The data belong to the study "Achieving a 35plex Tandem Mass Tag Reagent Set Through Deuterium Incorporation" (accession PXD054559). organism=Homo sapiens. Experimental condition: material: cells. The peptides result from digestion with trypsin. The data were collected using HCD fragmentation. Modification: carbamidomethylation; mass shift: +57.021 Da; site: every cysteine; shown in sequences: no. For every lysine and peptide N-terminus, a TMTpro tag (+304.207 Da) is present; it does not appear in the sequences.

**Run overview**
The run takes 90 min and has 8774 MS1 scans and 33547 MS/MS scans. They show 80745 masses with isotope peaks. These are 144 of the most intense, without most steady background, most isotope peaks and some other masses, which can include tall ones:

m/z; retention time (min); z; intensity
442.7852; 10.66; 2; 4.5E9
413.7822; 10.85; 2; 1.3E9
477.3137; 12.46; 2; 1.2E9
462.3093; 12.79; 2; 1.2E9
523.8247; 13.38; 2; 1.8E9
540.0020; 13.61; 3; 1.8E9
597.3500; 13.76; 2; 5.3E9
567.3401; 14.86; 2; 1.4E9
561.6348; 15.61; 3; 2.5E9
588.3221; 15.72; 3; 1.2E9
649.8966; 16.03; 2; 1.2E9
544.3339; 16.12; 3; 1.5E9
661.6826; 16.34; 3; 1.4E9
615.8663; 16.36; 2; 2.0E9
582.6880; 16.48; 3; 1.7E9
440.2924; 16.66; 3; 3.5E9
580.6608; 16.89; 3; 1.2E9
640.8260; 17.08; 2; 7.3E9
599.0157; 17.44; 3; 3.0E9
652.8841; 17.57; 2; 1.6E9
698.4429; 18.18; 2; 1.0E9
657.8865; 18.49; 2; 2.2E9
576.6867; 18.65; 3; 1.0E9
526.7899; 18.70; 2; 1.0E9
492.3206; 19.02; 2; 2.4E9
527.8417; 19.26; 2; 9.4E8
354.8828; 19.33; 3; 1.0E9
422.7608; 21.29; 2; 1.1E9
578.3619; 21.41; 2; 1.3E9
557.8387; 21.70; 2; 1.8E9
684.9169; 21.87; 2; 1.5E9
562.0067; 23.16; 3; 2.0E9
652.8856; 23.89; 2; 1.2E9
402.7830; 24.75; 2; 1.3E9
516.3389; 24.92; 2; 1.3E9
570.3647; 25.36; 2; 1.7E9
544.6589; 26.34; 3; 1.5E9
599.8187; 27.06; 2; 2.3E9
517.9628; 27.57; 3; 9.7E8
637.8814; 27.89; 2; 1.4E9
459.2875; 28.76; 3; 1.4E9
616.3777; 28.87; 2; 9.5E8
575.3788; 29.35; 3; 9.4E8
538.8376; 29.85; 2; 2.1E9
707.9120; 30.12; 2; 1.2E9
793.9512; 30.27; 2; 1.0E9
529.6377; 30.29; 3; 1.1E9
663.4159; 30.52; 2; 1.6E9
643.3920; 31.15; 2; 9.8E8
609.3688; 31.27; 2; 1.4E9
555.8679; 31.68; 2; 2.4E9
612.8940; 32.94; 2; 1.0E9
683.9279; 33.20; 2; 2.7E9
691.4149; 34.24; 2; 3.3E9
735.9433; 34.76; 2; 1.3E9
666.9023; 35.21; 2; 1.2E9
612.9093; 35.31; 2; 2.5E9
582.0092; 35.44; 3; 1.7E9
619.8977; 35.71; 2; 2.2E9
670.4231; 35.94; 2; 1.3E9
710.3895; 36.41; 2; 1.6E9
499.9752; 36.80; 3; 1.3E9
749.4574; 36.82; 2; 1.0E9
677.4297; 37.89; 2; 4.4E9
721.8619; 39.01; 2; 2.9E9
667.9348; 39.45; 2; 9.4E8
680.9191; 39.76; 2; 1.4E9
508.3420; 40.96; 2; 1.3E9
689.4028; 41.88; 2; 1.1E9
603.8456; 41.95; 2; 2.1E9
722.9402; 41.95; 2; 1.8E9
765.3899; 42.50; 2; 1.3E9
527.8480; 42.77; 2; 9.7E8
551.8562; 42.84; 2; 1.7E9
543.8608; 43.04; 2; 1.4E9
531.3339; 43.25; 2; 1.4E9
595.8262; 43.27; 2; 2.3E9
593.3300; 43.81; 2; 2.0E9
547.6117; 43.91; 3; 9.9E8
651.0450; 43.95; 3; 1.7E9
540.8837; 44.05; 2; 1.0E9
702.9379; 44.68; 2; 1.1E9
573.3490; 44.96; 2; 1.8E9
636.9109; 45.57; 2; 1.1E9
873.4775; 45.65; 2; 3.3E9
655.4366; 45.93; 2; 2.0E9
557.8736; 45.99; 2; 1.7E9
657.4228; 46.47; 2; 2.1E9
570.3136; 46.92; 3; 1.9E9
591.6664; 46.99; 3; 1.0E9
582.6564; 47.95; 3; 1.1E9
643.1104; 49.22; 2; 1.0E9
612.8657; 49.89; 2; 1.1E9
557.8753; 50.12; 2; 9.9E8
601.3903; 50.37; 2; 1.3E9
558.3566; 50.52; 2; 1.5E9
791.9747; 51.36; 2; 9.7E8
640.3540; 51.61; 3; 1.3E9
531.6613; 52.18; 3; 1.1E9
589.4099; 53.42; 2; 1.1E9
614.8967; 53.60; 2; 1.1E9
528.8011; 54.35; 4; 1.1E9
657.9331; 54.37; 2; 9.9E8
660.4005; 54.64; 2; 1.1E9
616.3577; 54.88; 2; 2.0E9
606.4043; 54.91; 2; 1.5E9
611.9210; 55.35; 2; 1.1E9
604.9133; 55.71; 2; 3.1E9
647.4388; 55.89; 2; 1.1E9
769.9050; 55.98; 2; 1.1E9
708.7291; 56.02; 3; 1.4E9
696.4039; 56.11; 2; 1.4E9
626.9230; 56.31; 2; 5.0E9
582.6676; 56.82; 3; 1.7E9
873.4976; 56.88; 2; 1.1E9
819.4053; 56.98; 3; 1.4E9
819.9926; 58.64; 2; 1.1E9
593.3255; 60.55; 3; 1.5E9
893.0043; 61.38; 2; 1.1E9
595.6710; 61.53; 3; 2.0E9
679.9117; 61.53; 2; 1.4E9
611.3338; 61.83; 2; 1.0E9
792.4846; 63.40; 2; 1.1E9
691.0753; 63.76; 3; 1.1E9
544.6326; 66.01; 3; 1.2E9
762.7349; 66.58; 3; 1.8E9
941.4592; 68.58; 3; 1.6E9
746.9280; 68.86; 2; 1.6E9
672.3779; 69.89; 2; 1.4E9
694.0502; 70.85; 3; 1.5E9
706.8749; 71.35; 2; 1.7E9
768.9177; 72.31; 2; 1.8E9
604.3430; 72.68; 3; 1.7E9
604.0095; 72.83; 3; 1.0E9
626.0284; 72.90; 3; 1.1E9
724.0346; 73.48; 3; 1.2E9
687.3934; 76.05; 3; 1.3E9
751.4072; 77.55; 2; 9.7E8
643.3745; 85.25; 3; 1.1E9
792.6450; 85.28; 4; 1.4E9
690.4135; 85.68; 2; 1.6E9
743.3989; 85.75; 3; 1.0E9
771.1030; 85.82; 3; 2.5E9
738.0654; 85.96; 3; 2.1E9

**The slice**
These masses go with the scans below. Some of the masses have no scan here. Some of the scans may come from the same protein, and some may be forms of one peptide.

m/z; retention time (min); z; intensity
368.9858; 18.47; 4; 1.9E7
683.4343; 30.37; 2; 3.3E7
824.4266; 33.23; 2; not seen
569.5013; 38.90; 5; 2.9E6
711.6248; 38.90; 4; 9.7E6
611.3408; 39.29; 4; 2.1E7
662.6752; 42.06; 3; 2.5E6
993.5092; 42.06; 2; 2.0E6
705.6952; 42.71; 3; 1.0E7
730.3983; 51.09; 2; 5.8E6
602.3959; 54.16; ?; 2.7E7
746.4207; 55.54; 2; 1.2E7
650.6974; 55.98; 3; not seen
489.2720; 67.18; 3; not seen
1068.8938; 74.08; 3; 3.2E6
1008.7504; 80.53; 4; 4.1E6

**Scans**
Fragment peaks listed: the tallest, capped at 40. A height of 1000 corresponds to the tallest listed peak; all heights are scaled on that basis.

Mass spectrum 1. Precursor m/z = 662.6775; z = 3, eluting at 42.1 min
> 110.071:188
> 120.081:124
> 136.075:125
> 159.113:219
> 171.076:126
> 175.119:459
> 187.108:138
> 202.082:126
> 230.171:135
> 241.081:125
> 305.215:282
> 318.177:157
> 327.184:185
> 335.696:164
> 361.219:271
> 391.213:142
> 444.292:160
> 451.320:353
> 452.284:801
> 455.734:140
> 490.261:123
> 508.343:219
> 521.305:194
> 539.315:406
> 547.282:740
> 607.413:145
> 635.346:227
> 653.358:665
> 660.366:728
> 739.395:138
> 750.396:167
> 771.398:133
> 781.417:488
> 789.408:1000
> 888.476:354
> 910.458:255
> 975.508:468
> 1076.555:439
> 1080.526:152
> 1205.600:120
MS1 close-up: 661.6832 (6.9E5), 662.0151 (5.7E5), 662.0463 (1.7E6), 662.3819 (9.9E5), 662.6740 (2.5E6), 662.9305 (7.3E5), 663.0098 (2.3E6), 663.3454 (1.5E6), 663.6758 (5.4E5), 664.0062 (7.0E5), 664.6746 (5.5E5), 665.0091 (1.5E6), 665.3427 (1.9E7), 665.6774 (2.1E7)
Suggested sequence: FSNQETSVEIGESVR, 99%
From: Ribose-phosphate pyrophosphokinase 2 (PRPS2, P11908)
Fragment ions:
> 110.071:188 ?
> 120.081:124 Imm-F
> 136.075:125 ?
> 159.113:219 internal SV-CO
> 171.076:126 ?
> 175.119:459 y1
> 187.108:138 internal SV
> 202.082:126 internal SN
> 230.171:135 ?
> 241.081:125 ?
> 305.215:282 tag ion
> 318.177:157 ?
> 327.184:185 ?
> 335.696:164 ?
> 361.219:271 y3
> 391.213:142 ?
> 444.292:160 ?
> 451.320:353 ?
> 452.284:801 b1
> 455.734:140 ?
> 490.261:123 y4
> 508.343:219 ?
> 521.305:194 b2-H2O
> 539.315:406 b2
> 547.282:740 y5
> 607.413:145 ?
> 635.346:227 b3-H2O
> 653.358:665 b3
> 660.366:728 y6
> 739.395:138 ?
> 750.396:167 ?
> 771.398:133 y7-H2O
> 781.417:488 b4
> 789.408:1000 y7
> 888.476:354 y8
> 910.458:255 b5
> 975.508:468 y9
> 1076.555:439 y10
> 1080.526:152 b7-H2O
> 1205.600:120 y11

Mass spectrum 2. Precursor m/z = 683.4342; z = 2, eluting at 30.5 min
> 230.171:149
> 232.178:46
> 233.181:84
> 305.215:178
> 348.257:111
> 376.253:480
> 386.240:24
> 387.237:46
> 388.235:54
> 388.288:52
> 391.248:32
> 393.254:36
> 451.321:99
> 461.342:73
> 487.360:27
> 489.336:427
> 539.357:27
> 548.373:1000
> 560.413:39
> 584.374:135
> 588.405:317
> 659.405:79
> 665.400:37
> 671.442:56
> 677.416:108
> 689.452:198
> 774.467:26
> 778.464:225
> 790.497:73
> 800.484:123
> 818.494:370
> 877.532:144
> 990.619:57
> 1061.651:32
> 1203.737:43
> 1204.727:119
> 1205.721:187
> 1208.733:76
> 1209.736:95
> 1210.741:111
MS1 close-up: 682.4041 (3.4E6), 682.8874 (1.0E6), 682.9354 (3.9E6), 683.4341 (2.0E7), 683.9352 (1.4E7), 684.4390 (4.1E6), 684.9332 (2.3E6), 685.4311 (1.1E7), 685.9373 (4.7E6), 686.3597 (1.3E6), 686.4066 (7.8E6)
Suggested sequence: AIVTEPK, 99%
From: Kinesin-like protein KIF23 (KIF23, Q02241)
Fragment ions:
> 230.171:149 ?
> 232.178:46 ?
> 233.181:84 ?
> 305.215:178 tag ion
> 348.257:111 a1
> 376.253:480 b1
> 386.240:24 ?
> 387.237:46 ?
> 388.235:54 ?
> 388.288:52 ?
> 391.248:32 ?
> 393.254:36 ?
> 451.321:99 y1
> 461.342:73 a2
> 487.360:27 ?
> 489.336:427 b2
> 539.357:27 ?
> 548.373:1000 y2
> 560.413:39 a3
> 584.374:135 ?
> 588.405:317 b3
> 659.405:79 y3-H2O
> 665.400:37 ?
> 671.442:56 b4-H2O
> 677.416:108 y3
> 689.452:198 b4
> 774.467:26 ?
> 778.464:225 y4
> 790.497:73 a5
> 800.484:123 b5-H2O
> 818.494:370 b5
> 877.532:144 y5
> 990.619:57 y6
> 1061.651:32 ?
> 1203.737:43 ?
> 1204.727:119 ?
> 1205.721:187 ?
> 1208.733:76 ?
> 1209.736:95 ?
> 1210.741:111 ?

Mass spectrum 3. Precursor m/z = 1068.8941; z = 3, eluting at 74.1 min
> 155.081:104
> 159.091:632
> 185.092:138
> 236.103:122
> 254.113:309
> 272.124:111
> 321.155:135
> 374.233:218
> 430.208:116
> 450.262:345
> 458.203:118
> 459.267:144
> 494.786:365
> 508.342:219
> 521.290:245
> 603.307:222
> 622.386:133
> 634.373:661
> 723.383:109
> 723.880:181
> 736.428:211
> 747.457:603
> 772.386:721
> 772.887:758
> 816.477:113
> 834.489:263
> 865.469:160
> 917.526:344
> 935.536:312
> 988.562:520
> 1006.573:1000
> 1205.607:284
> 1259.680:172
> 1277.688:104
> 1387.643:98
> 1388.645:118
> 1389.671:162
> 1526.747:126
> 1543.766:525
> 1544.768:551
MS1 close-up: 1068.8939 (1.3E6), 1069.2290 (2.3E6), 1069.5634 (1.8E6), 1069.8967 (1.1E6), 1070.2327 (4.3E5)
Suggested sequence: SEIISTAPSSWVVPGPSPNEENNGK, 99%
From: BCL-6 corepressor (BCOR, Q6W2J9)
Fragment ions:
> 155.081:104 internal PG
> 159.091:632 Imm-W
> 185.092:138 internal PS
> 236.103:122 ?
> 254.113:309 internal PSS-H2O
> 272.124:111 internal PSS
> 321.155:135 ?
> 374.233:218 ?
> 430.208:116 ?
> 450.262:345 ?
> 458.203:118 internal PSSW
> 459.267:144 ?
> 494.786:365 ?
> 508.342:219 y2
> 521.290:245 b2
> 603.307:222 y8²⁺
> 622.386:133 y3
> 634.373:661 b3
> 723.383:109 ?
> 723.880:181 ?
> 736.428:211 y4
> 747.457:603 b4
> 772.386:721 y12²⁺
> 772.887:758 y12²⁺ iso1
> 816.477:113 b5-H2O
> 834.489:263 b5
> 865.469:160 y5
> 917.526:344 b6-H2O
> 935.536:312 b6
> 988.562:520 b7-H2O
> 1006.573:1000 b7
> 1205.607:284 y8
> 1259.680:172 b10-H2O
> 1277.688:104 b10
> 1387.643:98 ?
> 1388.645:118 ?
> 1389.671:162 ?
> 1526.747:126 y12-NH3
> 1543.766:525 y12
> 1544.768:551 y12 iso1

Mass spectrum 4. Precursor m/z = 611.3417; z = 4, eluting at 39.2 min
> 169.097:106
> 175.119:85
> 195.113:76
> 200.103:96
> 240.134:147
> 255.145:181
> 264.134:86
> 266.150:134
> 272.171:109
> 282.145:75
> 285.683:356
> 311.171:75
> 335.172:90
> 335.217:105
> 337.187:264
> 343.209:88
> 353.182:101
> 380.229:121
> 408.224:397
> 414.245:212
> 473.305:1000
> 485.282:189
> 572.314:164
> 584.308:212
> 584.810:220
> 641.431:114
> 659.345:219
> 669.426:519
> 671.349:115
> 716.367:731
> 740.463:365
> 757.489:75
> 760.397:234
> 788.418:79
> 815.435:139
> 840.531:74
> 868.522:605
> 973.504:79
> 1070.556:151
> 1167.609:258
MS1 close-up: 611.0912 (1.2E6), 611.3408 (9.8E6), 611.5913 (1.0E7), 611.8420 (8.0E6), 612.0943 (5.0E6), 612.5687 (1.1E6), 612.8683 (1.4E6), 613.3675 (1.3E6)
Suggested sequence: no peptide assigned

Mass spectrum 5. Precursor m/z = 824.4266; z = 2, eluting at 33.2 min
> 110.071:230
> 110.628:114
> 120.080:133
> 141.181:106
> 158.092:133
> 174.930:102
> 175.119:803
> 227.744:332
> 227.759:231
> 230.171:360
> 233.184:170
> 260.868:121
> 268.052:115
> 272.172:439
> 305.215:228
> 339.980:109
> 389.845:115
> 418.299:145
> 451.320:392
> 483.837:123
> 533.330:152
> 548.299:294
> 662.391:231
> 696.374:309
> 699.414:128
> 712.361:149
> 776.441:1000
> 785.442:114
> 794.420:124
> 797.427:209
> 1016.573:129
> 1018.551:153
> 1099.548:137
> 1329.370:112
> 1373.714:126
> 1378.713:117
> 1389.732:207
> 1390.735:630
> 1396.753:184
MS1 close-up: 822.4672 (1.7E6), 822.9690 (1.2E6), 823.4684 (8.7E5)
Suggested sequence: none found

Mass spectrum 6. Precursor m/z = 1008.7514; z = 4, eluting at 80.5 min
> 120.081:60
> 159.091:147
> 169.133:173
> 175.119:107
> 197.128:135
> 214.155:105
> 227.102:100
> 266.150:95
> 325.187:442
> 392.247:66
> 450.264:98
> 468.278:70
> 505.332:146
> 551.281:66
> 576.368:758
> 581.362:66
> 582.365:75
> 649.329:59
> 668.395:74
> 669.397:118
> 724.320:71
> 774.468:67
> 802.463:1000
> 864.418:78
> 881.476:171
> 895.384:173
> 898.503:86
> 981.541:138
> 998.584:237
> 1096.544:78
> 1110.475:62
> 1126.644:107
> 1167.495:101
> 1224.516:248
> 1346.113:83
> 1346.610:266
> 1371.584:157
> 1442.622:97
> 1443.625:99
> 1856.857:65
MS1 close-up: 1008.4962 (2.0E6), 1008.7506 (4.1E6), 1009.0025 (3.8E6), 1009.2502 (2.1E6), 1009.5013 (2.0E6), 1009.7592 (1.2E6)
Suggested sequence: SLAPEPVQITPPAPSAQQSWAQAFGGSQGNSNSSSSR via the M+1 peak, 85%
From: Bridge-like lipid transfer protein family member 3A (BLTP3A, Q6BDS2)
Fragment ions:
> 120.081:60 Imm-F
> 159.091:147 Imm-W
> 169.133:173 internal PV-CO
> 175.119:107 y1
> 197.128:135 internal PV
> 214.155:105 ?
> 227.102:100 internal PE
> 266.150:95 internal PPA
> 325.187:442 internal PVQ
> 392.247:66 b1
> 450.264:98 ?
> 468.278:70 ?
> 505.332:146 b2
> 551.281:66 internal PEPVQ
> 576.368:758 b3
> 581.362:66 ?
> 582.365:75 ?
> 649.329:59 ?
> 668.395:74 ?
> 669.397:118 ?
> 724.320:71 y7
> 774.468:67 a5
> 802.463:1000 b5
> 864.418:78 ?
> 881.476:171 ?
> 895.384:173 y9
> 898.503:86 ?
> 981.541:138 ?
> 998.584:237 b7
> 1096.544:78 ?
> 1110.475:62 y11
> 1126.644:107 b8
> 1167.495:101 y12
> 1224.516:248 y13
> 1346.113:83 y27²⁺
> 1346.610:266 y27²⁺ iso1
> 1371.584:157 y14
> 1442.622:97 y15
> 1443.625:99 y15 iso1
> 1856.857:65 ?

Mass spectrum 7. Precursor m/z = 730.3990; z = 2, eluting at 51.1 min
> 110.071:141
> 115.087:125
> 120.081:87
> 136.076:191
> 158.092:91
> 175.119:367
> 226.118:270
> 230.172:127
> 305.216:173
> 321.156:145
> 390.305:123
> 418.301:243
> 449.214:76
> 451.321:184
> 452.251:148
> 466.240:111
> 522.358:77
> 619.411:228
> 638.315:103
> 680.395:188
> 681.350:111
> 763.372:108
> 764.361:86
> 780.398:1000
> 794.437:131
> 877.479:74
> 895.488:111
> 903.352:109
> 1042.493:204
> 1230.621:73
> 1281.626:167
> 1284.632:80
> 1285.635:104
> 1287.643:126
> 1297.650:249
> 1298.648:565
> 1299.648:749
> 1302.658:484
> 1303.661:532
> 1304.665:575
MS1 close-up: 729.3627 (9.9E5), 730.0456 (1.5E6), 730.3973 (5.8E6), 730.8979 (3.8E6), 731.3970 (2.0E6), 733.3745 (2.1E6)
Suggested sequence: LFDNTVGAYR, 99%
From: Transmembrane protein 223 (TMEM223, A0PJW6)
Fragment ions:
> 110.071:141 ?
> 115.087:125 ?
> 120.081:87 Imm-F
> 136.076:191 Imm-Y
> 158.092:91 y1-NH3
> 175.119:367 y1
> 226.118:270 ?
> 230.172:127 ?
> 305.216:173 tag ion
> 321.156:145 y2-NH3
> 390.305:123 a1
> 418.301:243 b1
> 449.214:76 y4-NH3
> 451.321:184 ?
> 452.251:148 ?
> 466.240:111 y4
> 522.358:77 ?
> 619.411:228 ?
> 638.315:103 ?
> 680.395:188 b3
> 681.350:111 ?
> 763.372:108 y7-NH3
> 764.361:86 ?
> 780.398:1000 y7
> 794.437:131 b4
> 877.479:74 b5-H2O
> 895.488:111 b5
> 903.352:109 ?
> 1042.493:204 y9
> 1230.621:73 ?
> 1281.626:167 ?
> 1284.632:80 ?
> 1285.635:104 ?
> 1287.643:126 ?
> 1297.650:249 ?
> 1298.648:565 ?
> 1299.648:749 ?
> 1302.658:484 ?
> 1303.661:532 ?
> 1304.665:575 ?

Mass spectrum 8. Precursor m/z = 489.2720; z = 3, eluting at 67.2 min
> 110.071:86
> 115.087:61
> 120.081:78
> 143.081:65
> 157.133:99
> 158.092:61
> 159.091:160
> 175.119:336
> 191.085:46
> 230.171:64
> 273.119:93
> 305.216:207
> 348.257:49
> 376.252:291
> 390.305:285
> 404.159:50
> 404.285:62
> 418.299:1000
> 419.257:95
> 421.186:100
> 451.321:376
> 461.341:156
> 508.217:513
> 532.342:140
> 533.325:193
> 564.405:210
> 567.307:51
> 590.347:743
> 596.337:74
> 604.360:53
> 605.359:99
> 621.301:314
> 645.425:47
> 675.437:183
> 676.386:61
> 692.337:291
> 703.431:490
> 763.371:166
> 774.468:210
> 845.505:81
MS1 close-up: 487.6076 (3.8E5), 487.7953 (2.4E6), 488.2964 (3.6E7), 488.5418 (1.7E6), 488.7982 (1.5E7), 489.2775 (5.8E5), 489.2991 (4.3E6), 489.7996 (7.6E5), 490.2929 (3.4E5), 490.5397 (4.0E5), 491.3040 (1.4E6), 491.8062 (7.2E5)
Suggested sequence: IDGLAALSMDR, 99%
From: BCL-6 corepressor (BCOR, Q6W2J9)
Fragment ions:
> 110.071:86 ?
> 115.087:61 internal AA-CO
> 120.081:78 ?
> 143.081:65 internal AA
> 157.133:99 ?
> 158.092:61 y1-NH3
> 159.091:160 ?
> 175.119:336 y1
> 191.085:46 ?
> 230.171:64 ?
> 273.119:93 y2-NH3
> 305.216:207 tag ion
> 348.257:49 ?
> 376.252:291 ?
> 390.305:285 a1
> 404.159:50 y3-NH3
> 404.285:62 ?
> 418.299:1000 b1
> 419.257:95 ?
> 421.186:100 y3
> 451.321:376 ?
> 461.341:156 ?
> 508.217:513 y4
> 532.342:140 ?
> 533.325:193 b2
> 564.405:210 ?
> 567.307:51 ?
> 590.347:743 b3
> 596.337:74 ?
> 604.360:53 ?
> 605.359:99 ?
> 621.301:314 y5
> 645.425:47 ?
> 675.437:183 a4
> 676.386:61 ?
> 692.337:291 y6
> 703.431:490 b4
> 763.371:166 y7
> 774.468:210 b5
> 845.505:81 b6

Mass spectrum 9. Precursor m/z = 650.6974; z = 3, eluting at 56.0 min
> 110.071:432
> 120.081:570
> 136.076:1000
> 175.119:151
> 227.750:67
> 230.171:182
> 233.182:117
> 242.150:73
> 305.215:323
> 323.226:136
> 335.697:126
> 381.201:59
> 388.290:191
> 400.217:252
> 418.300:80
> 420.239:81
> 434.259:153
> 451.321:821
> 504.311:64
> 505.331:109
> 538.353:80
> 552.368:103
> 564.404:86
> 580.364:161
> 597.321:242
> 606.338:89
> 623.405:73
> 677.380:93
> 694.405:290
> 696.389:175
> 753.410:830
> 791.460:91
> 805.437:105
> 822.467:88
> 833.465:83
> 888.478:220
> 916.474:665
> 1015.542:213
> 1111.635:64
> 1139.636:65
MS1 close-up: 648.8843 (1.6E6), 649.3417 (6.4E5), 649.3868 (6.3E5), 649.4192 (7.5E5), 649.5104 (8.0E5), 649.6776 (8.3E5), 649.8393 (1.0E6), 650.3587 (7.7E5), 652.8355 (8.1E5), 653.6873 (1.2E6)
Suggested sequence: EYVGYVLQNEK, 99%
From: Beta-1,3-galactosyl-O-glycosyl-glycoprotein beta-1,6-N-acetylglucosaminyltransferase (GCNT1, Q02742)
Fragment ions:
> 110.071:432 ?
> 120.081:570 ?
> 136.076:1000 Imm-Y
> 175.119:151 ?
> 227.750:67 ?
> 230.171:182 ?
> 233.182:117 ?
> 242.150:73 internal LQ
> 305.215:323 tag ion
> 323.226:136 ?
> 335.697:126 ?
> 381.201:59 ?
> 388.290:191 ?
> 400.217:252 ?
> 418.300:80 ?
> 420.239:81 ?
> 434.259:153 b1
> 451.321:821 y1
> 504.311:64 ?
> 505.331:109 ?
> 538.353:80 ?
> 552.368:103 ?
> 564.404:86 ?
> 580.364:161 y2
> 597.321:242 b2
> 606.338:89 ?
> 623.405:73 ?
> 677.380:93 ?
> 694.405:290 y3
> 696.389:175 b3
> 753.410:830 b4
> 791.460:91 ?
> 805.437:105 y4-NH3
> 822.467:88 y4
> 833.465:83 ?
> 888.478:220 a5
> 916.474:665 b5
> 1015.542:213 b6
> 1111.635:64 ?
> 1139.636:65 ?

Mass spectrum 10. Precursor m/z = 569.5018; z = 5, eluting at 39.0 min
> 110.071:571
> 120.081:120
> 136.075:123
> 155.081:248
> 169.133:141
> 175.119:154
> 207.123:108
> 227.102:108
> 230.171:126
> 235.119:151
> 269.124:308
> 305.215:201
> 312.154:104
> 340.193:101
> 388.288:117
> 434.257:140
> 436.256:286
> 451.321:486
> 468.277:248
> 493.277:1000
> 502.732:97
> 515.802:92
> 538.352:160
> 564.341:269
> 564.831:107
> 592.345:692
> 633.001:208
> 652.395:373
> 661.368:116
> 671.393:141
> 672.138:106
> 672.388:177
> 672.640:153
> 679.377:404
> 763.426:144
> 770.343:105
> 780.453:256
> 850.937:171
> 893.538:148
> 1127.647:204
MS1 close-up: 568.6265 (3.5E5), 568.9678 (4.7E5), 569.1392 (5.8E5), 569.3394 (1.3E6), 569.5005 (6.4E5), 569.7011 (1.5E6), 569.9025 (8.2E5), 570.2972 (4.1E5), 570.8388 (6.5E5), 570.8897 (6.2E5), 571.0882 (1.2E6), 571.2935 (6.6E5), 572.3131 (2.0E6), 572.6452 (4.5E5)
Suggested sequence: MGVSPGNPVDSHAYPHIQNSK, 99%
From: BCL-6 corepressor (BCOR, Q6W2J9)
Fragment ions:
> 110.071:571 Imm-H
> 120.081:120 ?
> 136.075:123 Imm-Y
> 155.081:248 internal PG
> 169.133:141 ?
> 175.119:154 ?
> 207.123:108 internal PH-CO
> 227.102:108 ?
> 230.171:126 ?
> 235.119:151 internal PH
> 269.124:308 internal PGN
> 305.215:201 tag ion
> 312.154:104 internal PVD
> 340.193:101 ?
> 388.288:117 ?
> 434.257:140 ?
> 436.256:286 b1
> 451.321:486 y1
> 468.277:248 ?
> 493.277:1000 b2
> 502.732:97 ?
> 515.802:92 y6²⁺
> 538.352:160 y2
> 564.341:269 ?
> 564.831:107 ?
> 592.345:692 b3
> 633.001:208 y14³⁺
> 652.395:373 y3
> 661.368:116 b4-H2O
> 671.393:141 ?
> 672.138:106 ?
> 672.388:177 ?
> 672.640:153 ?
> 679.377:404 b4
> 763.426:144 y4-NH3
> 770.343:105 ?
> 780.453:256 y4
> 850.937:171 y12²⁺
> 893.538:148 y5
> 1127.647:204 y7

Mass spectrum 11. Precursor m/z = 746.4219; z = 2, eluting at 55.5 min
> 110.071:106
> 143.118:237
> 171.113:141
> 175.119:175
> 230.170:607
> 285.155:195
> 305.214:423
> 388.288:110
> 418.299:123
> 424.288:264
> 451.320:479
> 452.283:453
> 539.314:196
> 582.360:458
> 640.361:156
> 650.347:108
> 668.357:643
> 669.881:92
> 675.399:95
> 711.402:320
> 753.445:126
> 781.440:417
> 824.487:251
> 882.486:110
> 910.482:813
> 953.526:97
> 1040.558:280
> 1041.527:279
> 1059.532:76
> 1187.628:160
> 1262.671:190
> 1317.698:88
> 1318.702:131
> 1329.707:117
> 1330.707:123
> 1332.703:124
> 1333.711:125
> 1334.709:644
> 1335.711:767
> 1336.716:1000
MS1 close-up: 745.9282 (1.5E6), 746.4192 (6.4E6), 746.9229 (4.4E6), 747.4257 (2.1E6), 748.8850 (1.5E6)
Suggested sequence: FSELEMK, 99%
From: BCL-6 corepressor (BCOR, Q6W2J9)
Fragment ions:
> 110.071:106 ?
> 143.118:237 ?
> 171.113:141 ?
> 175.119:175 ?
> 230.170:607 ?
> 285.155:195 ?
> 305.214:423 tag ion
> 388.288:110 ?
> 418.299:123 ?
> 424.288:264 a1
> 451.320:479 y1
> 452.283:453 b1
> 539.314:196 b2
> 582.360:458 y2
> 640.361:156 a3
> 650.347:108 b3-H2O
> 668.357:643 b3
> 669.881:92 ?
> 675.399:95 ?
> 711.402:320 y3
> 753.445:126 a4
> 781.440:417 b4
> 824.487:251 y4
> 882.486:110 a5
> 910.482:813 b5
> 953.526:97 y5
> 1040.558:280 y6
> 1041.527:279 b6
> 1059.532:76 ?
> 1187.628:160 ?
> 1262.671:190 ?
> 1317.698:88 ?
> 1318.702:131 ?
> 1329.707:117 ?
> 1330.707:123 ?
> 1332.703:124 ?
> 1333.711:125 ?
> 1334.709:644 ?
> 1335.711:767 ?
> 1336.716:1000 ?

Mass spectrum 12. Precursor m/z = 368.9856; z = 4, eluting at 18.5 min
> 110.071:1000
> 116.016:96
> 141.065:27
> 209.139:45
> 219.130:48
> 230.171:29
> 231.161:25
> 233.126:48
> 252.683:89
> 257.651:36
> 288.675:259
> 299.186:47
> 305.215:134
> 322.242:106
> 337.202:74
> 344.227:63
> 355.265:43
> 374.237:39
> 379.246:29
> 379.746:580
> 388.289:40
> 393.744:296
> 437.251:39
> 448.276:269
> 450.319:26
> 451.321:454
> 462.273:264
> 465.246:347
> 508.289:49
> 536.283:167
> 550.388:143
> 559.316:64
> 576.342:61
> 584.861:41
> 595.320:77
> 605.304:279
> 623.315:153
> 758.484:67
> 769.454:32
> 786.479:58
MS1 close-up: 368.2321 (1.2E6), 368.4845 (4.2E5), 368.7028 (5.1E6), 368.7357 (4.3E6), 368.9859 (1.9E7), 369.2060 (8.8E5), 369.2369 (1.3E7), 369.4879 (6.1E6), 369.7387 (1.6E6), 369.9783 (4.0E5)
Suggested sequence: RDPLHVK, 99%
From: NAD(P)H oxidoreductase RTN4IP1, mitochondrial (RTN4IP1, Q8WWV3)
Fragment ions:
> 110.071:1000 Imm-H
> 116.016:96 ?
> 141.065:27 ?
> 209.139:45 ?
> 219.130:48 ?
> 230.171:29 ?
> 231.161:25 b1²⁺
> 233.126:48 ?
> 252.683:89 ?
> 257.651:36 ?
> 288.675:259 b2²⁺
> 299.186:47 ?
> 305.215:134 tag ion
> 322.242:106 ?
> 337.202:74 b3²⁺
> 344.227:63 y3²⁺
> 355.265:43 ?
> 374.237:39 ?
> 379.246:29 ?
> 379.746:580 ?
> 388.289:40 ?
> 393.744:296 b4²⁺
> 437.251:39 ?
> 448.276:269 ?
> 450.319:26 ?
> 451.321:454 y1
> 462.273:264 b5²⁺
> 465.246:347 ?
> 508.289:49 ?
> 536.283:167 ?
> 550.388:143 y2
> 559.316:64 b2-NH3
> 576.342:61 b2
> 584.861:41 ?
> 595.320:77 ?
> 605.304:279 ?
> 623.315:153 ?
> 758.484:67 a4
> 769.454:32 b4-NH3
> 786.479:58 b4

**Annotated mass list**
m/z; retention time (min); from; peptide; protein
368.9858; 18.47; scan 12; RDPLHVK; RTN4IP1
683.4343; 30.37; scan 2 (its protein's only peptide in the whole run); AIVTEPK; KIF23 (rests on one peptide)
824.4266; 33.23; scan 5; unlabelled; -
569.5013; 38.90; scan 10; MGVSPGNPVDSHAYPHIQNSK; BCOR
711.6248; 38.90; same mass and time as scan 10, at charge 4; MGVSPGNPVDSHAYPHIQNSK; BCOR
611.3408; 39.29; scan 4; unlabelled; -
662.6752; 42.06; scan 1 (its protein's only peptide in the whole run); FSNQETSVEIGESVR; PRPS2 (rests on one peptide)
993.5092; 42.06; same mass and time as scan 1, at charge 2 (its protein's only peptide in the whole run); FSNQETSVEIGESVR; PRPS2 (rests on one peptide)
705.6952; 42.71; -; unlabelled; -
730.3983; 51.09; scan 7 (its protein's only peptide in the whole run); LFDNTVGAYR; TMEM223 (rests on one peptide)
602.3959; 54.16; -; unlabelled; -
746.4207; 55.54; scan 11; FSELEMK; BCOR
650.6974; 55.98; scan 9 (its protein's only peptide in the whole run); EYVGYVLQNEK; GCNT1 (rests on one peptide)
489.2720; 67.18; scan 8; IDGLAALSMDR; BCOR
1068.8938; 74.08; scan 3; SEIISTAPSSWVVPGPSPNEENNGK; BCOR
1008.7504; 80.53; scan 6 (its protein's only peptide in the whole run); SLAPEPVQITPPAPSAQQSWAQAFGGSQGNSNSSSSR via the M+1 peak; BLTP3A (rests on one peptide)

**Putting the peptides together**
- Scans 3, 8, 10 and 11: 4 peptides of BCL-6 corepressor (BCOR, Q6W2J9). These scans cover residues 64-74, 291-311, 499-523 and 1023-1029 of its 1755 residues.